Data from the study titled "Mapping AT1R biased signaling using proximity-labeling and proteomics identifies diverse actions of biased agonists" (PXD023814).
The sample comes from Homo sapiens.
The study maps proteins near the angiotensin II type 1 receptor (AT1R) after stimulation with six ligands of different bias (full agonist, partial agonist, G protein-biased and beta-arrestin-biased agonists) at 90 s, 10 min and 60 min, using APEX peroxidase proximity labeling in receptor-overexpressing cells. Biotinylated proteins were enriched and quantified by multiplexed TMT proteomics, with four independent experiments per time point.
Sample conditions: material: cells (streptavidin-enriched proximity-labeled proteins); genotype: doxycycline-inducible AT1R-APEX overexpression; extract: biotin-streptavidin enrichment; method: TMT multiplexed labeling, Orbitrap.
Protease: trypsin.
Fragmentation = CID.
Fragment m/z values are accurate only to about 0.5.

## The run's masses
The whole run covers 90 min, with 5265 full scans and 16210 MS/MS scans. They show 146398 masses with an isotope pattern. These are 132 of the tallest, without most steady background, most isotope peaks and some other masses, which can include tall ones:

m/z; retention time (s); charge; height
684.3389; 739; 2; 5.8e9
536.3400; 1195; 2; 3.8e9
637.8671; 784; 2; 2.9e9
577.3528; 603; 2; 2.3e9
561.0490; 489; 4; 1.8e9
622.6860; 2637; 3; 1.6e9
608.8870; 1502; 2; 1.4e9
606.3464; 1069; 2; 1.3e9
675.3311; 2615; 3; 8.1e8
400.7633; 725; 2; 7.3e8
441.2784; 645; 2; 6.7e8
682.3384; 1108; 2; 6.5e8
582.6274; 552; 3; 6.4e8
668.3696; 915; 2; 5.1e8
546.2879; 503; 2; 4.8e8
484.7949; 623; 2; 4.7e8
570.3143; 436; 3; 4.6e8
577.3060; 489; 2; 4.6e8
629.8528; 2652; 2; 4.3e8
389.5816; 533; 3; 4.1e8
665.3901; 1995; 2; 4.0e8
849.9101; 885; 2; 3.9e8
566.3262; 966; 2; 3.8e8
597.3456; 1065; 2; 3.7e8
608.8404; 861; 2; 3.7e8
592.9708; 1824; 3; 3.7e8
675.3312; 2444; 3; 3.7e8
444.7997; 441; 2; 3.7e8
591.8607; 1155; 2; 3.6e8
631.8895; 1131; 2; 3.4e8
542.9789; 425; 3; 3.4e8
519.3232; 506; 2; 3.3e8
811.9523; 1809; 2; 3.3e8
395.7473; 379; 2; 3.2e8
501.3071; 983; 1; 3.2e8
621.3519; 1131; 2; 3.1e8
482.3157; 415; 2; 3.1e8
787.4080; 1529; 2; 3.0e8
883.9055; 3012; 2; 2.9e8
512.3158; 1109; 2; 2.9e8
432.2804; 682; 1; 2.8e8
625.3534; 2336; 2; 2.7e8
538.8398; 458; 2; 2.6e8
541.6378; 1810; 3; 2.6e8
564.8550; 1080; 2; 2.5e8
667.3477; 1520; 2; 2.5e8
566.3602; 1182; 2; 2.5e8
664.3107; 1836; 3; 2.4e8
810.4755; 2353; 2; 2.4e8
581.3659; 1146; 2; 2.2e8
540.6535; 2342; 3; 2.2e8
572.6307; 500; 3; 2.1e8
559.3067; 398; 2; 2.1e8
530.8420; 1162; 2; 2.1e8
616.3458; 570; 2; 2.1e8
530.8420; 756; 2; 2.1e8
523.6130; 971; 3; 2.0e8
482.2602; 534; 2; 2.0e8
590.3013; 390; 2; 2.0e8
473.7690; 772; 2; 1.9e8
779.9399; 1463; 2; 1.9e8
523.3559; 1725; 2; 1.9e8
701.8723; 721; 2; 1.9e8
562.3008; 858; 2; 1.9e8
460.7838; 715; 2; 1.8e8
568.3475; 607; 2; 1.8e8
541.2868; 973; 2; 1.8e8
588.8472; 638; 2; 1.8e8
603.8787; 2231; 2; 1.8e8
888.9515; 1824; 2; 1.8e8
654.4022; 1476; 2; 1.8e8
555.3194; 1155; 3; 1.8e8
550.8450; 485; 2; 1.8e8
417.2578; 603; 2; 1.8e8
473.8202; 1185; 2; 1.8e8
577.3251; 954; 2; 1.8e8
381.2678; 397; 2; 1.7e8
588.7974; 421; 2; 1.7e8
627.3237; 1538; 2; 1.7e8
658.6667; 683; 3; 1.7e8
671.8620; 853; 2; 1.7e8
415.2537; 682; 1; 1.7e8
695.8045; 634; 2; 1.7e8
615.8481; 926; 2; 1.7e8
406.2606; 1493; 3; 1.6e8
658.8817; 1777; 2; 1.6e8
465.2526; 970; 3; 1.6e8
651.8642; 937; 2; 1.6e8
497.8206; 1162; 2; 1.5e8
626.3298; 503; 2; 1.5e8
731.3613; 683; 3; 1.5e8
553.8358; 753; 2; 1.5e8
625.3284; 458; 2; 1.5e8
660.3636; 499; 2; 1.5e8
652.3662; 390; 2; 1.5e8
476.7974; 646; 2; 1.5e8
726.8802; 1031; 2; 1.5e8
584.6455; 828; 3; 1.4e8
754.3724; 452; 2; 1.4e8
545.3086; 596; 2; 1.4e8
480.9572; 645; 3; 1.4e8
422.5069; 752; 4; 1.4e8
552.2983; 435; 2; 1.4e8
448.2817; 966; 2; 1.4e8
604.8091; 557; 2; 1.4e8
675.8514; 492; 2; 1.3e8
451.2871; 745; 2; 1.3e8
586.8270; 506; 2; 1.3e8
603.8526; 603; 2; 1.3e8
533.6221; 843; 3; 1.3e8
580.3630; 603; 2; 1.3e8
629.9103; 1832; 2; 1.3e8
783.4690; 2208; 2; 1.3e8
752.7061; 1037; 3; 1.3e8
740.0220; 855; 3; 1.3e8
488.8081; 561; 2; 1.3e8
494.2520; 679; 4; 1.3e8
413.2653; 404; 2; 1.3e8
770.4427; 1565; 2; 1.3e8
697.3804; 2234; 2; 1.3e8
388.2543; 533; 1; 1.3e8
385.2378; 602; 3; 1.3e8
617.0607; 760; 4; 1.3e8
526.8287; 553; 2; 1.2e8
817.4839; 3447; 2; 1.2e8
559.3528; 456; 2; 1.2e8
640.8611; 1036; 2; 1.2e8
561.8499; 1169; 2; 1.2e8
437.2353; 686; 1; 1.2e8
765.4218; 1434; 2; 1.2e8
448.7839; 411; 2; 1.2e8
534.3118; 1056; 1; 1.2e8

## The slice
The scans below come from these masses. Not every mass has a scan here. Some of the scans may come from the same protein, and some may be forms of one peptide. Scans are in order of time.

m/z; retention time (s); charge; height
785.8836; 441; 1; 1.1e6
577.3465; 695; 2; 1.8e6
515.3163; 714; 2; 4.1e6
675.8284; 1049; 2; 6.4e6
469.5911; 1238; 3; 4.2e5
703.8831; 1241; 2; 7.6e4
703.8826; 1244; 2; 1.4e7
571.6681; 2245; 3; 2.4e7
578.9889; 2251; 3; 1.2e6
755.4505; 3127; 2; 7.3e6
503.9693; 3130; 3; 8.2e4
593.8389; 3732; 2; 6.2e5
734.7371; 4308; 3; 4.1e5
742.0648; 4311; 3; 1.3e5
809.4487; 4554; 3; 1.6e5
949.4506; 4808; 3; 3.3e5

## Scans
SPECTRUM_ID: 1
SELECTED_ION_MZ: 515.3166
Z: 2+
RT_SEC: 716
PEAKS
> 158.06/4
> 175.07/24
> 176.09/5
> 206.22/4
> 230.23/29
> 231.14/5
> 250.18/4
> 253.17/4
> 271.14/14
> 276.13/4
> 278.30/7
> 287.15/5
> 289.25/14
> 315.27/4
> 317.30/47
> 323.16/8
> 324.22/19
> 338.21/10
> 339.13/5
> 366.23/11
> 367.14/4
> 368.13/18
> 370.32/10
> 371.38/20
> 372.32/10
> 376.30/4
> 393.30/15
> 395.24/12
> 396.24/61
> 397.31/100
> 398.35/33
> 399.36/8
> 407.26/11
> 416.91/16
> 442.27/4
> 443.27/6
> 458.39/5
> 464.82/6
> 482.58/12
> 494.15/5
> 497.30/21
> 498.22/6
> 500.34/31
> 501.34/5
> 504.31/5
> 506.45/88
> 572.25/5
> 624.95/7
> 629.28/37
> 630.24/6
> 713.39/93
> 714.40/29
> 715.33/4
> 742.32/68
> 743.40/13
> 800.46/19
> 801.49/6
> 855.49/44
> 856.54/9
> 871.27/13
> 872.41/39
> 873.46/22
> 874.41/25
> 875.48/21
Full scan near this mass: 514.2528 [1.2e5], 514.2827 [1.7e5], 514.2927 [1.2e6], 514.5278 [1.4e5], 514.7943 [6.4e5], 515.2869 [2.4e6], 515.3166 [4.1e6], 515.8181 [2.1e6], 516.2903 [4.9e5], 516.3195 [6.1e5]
What it could be:
1. (tmt)-SPSAGILR - 0.95
Source protein: Cell division cycle-associated protein 3 (CDCA3, Q99618)
Assigned peaks:
- 158.06: y1-NH3
- 175.07: y1
- 271.14: y2-NH3
- 289.25: a1
- 317.30: b1
- 396.24: b2-H2O
- 458.39: y4
- 506.45: p-H2O²⁺
- 572.25: b4
- 629.28: b5
- 630.24: b5 isotope
- 713.39: y7
- 714.40: y7 isotope
- 742.32: b6
- 743.40: b6 isotope
- 855.49: b7
- 856.54: b7 isotope

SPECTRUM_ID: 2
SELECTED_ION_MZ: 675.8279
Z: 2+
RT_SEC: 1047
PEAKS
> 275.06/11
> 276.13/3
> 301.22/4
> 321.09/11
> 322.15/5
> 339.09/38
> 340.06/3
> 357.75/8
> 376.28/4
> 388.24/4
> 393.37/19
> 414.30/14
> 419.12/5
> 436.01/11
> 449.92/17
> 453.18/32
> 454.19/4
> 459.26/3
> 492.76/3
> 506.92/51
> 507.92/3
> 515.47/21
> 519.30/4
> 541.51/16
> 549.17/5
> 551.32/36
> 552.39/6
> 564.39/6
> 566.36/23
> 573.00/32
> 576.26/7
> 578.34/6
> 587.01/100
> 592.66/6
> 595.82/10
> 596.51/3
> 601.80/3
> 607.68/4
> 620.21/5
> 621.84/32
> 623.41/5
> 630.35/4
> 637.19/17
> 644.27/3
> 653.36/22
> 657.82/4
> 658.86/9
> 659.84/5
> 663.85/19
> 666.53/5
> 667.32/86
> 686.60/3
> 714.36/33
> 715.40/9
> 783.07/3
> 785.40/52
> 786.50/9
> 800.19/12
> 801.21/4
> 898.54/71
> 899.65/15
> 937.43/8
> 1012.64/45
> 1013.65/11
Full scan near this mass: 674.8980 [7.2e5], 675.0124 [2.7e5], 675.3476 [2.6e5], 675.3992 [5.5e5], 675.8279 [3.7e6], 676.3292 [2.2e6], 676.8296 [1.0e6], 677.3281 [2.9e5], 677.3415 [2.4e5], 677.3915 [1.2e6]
What it could be:
1. (tmt)-AIHYALNC(cam)C(cam) - 0.99
Source protein: CD9 antigen (CD9, P21926)
Assigned peaks:
- 301.22: b1
- 321.09: y2-H2O
- 339.09: y2
- 357.75: b4²⁺
- 393.37: b5²⁺
- 414.30: b2
- 436.01: y3-NH3
- 449.92: b6²⁺
- 453.18: y3
- 454.19: y3 isotope
- 506.92: b7²⁺
- 549.17: y4-NH3
- 551.32: b3
- 552.39: b3 isotope
- 566.36: y4
- 587.01: b8²⁺
- 620.21: y5-NH3
- 637.19: y5
- 714.36: b4
- 715.40: b4 isotope
- 785.40: b5
- 786.50: b5 isotope
- 800.19: y6
- 801.21: y6 isotope
- 898.54: b6
- 899.65: b6 isotope
- 937.43: y7
- 1012.64: b7
- 1013.65: b7 isotope

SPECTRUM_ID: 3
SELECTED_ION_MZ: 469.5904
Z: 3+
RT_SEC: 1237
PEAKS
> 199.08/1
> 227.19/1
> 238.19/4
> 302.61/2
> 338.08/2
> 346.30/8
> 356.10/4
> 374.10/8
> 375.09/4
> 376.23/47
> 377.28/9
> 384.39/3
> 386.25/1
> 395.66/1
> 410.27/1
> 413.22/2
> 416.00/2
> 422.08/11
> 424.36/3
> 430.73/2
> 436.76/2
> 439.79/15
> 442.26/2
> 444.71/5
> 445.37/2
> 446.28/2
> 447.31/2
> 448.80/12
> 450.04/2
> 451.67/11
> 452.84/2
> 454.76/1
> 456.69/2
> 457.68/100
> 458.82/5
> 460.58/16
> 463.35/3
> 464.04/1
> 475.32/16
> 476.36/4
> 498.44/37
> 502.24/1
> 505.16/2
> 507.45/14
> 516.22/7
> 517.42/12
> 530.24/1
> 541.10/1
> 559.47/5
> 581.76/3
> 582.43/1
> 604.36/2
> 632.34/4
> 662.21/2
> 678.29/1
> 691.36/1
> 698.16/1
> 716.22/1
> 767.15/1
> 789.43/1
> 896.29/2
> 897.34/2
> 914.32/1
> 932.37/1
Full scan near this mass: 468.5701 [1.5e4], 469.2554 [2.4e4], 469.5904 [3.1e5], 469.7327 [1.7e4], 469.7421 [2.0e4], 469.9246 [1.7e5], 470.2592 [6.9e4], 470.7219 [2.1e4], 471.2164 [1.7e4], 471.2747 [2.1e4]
What it could be:
1. (ac)-TTEVGSVSEVK(tmt) - 0.99
Source protein: Band 4.1-like protein 2 (EPB41L2, O43491)
Assigned peaks:
- 238.19: y2²⁺
- 302.61: y3²⁺
- 356.10: b3-H2O
- 374.10: b3
- 376.23: y1
- 377.28: y1 isotope
- 457.68: b9-H2O²⁺
- 475.32: y2
- 476.36: y2 isotope
- 507.45: b10-H2O²⁺
- 516.22: b10²⁺
- 517.42: y8²⁺
- 581.76: y9²⁺
- 604.36: y3
- 632.34: y10²⁺

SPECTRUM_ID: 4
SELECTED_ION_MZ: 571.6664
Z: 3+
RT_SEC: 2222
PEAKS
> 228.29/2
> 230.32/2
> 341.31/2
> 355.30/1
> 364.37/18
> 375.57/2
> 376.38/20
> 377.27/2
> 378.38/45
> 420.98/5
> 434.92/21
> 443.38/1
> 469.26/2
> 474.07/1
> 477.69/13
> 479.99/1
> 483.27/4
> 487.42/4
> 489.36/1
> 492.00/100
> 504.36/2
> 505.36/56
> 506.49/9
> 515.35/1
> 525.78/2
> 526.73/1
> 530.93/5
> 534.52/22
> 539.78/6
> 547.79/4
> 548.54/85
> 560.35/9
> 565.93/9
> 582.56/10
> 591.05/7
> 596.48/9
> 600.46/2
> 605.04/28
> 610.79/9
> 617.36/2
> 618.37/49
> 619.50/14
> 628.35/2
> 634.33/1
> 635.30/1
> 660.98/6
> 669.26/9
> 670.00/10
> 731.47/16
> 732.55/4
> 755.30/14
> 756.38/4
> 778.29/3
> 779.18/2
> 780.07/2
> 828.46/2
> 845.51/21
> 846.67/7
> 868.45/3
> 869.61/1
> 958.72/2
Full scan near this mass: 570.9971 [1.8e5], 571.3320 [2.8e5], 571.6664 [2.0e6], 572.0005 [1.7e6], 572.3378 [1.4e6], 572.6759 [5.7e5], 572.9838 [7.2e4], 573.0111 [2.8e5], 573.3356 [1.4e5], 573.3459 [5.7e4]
What it could be:
1. (tmt)-VC(cam)EHLNLLEK(tmt) - 0.99
Source protein: Band 4.1-like protein 2 (EPB41L2, O43491) (or a close relative)
Assigned peaks:
- 376.38: y1
- 377.27: y1 isotope
- 378.38: b4²⁺
- 434.92: b5²⁺
- 487.42: y2-H2O
- 492.00: b6²⁺
- 505.36: y2
- 506.49: y2 isotope
- 548.54: y7²⁺ or b7²⁺
- 565.93: p-H2O³⁺
- 605.04: b8²⁺
- 618.37: y3 or b3
- 669.26: b9²⁺
- 731.47: y4
- 732.55: y4 isotope
- 755.30: b4
- 756.38: b4 isotope
- 828.46: y5-NH3
- 845.51: y5
- 846.67: y5 isotope
- 868.45: b5
- 869.61: b5 isotope
- 958.72: y6

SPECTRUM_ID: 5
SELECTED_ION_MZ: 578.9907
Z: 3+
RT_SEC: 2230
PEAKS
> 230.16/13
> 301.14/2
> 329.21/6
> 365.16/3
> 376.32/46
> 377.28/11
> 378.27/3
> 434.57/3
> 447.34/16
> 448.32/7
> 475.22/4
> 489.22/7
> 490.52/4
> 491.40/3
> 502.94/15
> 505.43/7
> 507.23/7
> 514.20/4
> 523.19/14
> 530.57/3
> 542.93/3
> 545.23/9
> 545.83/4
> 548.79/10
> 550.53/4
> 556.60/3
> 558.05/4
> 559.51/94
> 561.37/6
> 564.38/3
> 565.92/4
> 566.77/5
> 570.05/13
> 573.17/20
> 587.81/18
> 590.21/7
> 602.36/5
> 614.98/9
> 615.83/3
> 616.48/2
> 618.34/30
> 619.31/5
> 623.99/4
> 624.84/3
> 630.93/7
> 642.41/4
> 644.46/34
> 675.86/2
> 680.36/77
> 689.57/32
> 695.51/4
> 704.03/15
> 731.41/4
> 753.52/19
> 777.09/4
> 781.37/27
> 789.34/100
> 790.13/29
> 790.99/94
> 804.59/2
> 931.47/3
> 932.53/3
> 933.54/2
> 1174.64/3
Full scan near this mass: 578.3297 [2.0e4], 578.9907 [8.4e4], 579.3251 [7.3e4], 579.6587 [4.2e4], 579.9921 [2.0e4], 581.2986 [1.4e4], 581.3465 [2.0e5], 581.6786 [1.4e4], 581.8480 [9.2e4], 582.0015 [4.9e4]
What it could be: none found

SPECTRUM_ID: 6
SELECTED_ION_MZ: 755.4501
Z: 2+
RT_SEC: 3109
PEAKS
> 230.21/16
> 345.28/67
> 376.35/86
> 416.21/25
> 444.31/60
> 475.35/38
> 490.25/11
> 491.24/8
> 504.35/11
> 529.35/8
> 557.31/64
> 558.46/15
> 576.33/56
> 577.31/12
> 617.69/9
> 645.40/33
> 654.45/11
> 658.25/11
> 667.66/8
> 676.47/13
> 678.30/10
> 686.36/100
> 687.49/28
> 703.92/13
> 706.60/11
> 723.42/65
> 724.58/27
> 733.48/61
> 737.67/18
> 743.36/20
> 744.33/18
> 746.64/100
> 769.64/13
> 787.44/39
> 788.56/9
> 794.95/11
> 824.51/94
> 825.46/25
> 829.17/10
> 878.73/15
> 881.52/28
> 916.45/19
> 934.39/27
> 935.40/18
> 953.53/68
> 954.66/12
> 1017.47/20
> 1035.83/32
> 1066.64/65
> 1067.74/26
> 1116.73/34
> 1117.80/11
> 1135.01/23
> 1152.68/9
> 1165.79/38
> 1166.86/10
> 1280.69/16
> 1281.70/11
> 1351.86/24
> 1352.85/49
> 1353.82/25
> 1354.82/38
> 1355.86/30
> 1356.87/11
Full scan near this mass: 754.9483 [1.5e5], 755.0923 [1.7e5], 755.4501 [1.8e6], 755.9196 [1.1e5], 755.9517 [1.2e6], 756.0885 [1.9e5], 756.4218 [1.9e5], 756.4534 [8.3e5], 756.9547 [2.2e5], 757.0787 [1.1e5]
What it could be:
1. (tmt)-DVLETFTVK(tmt) - 0.99
Source protein: CD9 antigen (CD9, P21926)
Assigned peaks:
- 345.28: b1
- 376.35: y1
- 416.21: a2
- 444.31: b2
- 475.35: y2
- 529.35: a3
- 557.31: b3
- 558.46: b3 isotope
- 576.33: y3
- 577.31: y3 isotope
- 686.36: b4
- 687.49: b4 isotope
- 723.42: y4
- 724.58: y4 isotope
- 746.64: p-H2O²⁺
- 787.44: b5
- 788.56: b5 isotope
- 824.51: y5
- 825.46: y5 isotope
- 916.45: b6-H2O
- 934.39: b6
- 935.40: b6 isotope
- 953.53: y6
- 954.66: y6 isotope
- 1017.47: b7-H2O
- 1066.64: y7
- 1067.74: y7 isotope
- 1165.79: y8
- 1166.86: y8 isotope

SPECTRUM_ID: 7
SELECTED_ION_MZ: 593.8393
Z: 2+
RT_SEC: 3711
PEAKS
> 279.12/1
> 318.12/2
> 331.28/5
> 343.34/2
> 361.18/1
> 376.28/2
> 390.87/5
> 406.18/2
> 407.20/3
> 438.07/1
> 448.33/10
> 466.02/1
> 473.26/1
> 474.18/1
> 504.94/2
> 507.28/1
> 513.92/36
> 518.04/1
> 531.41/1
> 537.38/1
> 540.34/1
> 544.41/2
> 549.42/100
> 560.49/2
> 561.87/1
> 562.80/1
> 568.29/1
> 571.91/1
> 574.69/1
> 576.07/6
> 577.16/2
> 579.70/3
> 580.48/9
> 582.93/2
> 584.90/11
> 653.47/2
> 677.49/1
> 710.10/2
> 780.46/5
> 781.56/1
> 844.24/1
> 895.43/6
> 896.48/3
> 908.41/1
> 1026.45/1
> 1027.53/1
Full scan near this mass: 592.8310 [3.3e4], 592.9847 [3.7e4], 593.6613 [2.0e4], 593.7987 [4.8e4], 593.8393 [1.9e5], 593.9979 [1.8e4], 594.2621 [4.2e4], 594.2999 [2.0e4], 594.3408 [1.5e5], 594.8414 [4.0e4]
What it could be: unknown

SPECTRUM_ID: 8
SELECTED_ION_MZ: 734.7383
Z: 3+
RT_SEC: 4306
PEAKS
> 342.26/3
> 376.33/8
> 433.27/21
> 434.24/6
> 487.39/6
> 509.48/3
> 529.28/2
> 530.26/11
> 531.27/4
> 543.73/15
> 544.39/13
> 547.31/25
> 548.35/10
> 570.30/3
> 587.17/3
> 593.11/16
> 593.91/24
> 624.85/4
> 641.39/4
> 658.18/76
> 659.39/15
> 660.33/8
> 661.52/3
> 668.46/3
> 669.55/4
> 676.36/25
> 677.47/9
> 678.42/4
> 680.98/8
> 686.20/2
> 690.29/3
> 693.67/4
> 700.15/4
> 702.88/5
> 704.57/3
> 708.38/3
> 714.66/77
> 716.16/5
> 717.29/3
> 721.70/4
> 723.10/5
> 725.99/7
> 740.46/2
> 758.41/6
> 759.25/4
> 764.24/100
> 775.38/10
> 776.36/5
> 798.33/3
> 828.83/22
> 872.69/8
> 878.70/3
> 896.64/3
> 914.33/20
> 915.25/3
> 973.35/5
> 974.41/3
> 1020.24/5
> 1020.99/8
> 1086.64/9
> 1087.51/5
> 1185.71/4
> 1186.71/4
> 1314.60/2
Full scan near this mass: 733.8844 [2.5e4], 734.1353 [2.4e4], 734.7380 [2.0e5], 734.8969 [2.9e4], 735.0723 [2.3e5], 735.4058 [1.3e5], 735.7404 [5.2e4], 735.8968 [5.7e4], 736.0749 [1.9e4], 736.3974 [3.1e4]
What it could be:
1. (tmt)-EEVGEEAIVELVENGK(tmt) - 0.99
Source protein: Myosin-9 (MYH9, P35579)
Assigned peaks:
- 376.33: y1
- 433.27: y2
- 434.24: y2 isotope
- 529.28: y3-H2O
- 530.26: y3-NH3
- 531.27: y3-NH3 isotope
- 543.73: b8²⁺
- 547.31: y3
- 548.35: y3 isotope
- 593.11: b9²⁺
- 658.18: b10²⁺
- 676.36: y4
- 677.47: y4 isotope
- 714.66: b11²⁺
- 758.41: y5-NH3
- 759.25: y5-NH3 isotope
- 764.24: b12²⁺
- 775.38: y5
- 776.36: y5 isotope
- 828.83: b13²⁺
- 973.35: b7
- 974.41: b7 isotope
- 1086.64: b8
- 1087.51: b8 isotope
- 1185.71: b9
- 1186.71: b9 isotope
- 1314.60: b10

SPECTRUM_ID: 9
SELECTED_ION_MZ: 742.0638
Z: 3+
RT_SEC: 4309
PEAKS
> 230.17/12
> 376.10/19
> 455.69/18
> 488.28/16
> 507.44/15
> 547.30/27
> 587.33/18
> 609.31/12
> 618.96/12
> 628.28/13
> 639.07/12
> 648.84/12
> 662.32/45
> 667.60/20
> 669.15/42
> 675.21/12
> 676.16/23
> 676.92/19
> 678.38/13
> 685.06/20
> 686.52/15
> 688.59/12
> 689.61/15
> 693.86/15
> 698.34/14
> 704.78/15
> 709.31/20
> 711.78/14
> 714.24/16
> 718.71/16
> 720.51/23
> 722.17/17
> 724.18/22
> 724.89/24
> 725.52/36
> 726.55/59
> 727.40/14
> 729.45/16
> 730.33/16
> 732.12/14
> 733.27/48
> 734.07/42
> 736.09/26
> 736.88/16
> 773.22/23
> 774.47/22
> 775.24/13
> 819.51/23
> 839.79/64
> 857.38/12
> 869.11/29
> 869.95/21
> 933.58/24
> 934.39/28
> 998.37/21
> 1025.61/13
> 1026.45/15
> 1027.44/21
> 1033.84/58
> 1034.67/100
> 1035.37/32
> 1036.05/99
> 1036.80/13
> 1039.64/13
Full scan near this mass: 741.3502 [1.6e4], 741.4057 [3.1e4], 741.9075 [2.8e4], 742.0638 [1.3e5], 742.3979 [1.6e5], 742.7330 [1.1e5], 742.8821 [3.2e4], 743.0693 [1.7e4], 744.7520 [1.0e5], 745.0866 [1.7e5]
Compared with scan 8, the neutral mass is about 21.98 Da heavier. Recurring here: scan 8's y1, y3 and y4. Moved by the same mass, divided by the ion's charge: scan 8's b10²⁺ to 669.15, b11²⁺ to 725.52, b13²⁺ to 839.79.
What it could be:
1. (tmt)-EEVGEEAIVELVENGK(tmt) plus a sodium ion in place of a proton (+21.982 Da), site not determined - 0.90
Source protein: Myosin-9 (MYH9, P35579)
Assigned peaks:
- 376.10: y1
- 488.28: b2
- 547.30: y3
- 587.33: b3
- 662.32: y10²⁺
- 669.15: b10²⁺
- 676.16: y4
- 725.52: b11²⁺
- 726.55: y11²⁺
- 736.09: p-H2O³⁺
- 773.22: b5
- 819.51: y13²⁺
- 839.79: b13²⁺
- 869.11: y14²⁺
- 933.58: y15²⁺

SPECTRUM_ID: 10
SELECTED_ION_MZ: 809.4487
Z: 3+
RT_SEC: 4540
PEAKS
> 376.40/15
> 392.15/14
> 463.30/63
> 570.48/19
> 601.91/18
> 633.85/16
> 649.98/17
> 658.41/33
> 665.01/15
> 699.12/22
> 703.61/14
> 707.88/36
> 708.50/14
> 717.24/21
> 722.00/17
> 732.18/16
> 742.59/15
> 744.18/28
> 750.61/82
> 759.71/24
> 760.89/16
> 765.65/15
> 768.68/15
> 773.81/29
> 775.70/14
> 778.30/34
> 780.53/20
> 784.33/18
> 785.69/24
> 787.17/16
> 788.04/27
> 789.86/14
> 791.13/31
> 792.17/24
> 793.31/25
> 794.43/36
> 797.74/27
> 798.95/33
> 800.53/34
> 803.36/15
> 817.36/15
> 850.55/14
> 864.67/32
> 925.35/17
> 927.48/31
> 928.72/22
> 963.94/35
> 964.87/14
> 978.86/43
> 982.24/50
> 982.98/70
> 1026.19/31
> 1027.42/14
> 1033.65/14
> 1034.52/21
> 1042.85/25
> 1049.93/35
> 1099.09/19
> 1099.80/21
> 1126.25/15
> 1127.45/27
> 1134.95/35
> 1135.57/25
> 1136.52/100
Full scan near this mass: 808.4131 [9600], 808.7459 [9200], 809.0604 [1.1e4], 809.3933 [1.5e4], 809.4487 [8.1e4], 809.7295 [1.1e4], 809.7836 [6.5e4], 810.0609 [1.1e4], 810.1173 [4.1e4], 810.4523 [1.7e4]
What it could be: no reliable match

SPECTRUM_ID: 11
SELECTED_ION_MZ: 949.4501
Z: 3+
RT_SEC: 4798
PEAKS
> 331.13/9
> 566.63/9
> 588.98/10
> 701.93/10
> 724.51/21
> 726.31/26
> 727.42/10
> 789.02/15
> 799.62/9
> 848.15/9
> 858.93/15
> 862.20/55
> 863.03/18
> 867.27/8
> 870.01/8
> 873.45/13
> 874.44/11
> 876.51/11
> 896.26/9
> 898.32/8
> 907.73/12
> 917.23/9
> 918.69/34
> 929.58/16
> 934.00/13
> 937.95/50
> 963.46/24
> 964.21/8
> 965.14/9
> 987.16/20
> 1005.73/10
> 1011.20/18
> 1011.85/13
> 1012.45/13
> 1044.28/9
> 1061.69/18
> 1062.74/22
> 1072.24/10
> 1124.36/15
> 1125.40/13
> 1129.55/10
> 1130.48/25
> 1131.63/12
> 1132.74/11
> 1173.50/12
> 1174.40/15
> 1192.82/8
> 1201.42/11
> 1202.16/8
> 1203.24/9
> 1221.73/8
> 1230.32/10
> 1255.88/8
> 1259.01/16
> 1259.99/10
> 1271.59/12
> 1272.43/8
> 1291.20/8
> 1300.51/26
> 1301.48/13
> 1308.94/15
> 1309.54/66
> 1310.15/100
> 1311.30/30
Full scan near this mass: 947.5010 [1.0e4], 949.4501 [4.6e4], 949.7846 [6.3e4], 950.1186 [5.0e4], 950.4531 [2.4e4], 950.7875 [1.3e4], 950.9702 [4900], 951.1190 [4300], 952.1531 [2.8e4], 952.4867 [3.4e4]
What it could be: unassigned

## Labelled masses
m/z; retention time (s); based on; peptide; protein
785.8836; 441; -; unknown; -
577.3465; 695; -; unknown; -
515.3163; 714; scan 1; (tmt)-SPSAGILR; CDCA3
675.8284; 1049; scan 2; (tmt)-AIHYALNC(cam)C(cam); CD9
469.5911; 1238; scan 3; (ac)-TTEVGSVSEVK(tmt); EPB41L2
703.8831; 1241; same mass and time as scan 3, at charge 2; (ac)-TTEVGSVSEVK(tmt); EPB41L2
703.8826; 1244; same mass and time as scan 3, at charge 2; (ac)-TTEVGSVSEVK(tmt); EPB41L2
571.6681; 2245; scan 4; (tmt)-VC(cam)EHLNLLEK(tmt); EPB41L2 (or a close relative)
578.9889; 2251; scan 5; unknown; -
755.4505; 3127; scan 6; (tmt)-DVLETFTVK(tmt); CD9
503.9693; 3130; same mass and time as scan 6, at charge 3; (tmt)-DVLETFTVK(tmt); CD9
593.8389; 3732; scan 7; unknown; -
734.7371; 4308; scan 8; (tmt)-EEVGEEAIVELVENGK(tmt); MYH9
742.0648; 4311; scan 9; (tmt)-EEVGEEAIVELVENGK(tmt) with a sodium ion in place of a proton (+21.982 Da) (unlocalised); MYH9
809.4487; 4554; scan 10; unknown; -
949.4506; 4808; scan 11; unknown; -

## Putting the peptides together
- Scans 2 and 6: 2 peptides of CD9 antigen (CD9, P21926). These scans cover residues 145-153 and 171-179 of its 228 residues.
- Scans 3 and 4: 2 peptides of Band 4.1-like protein 2 (EPB41L2, O43491). These scans cover residues 2-12 and 247-256 of its 1005 residues. 1 of the peptides could also come from a close relative.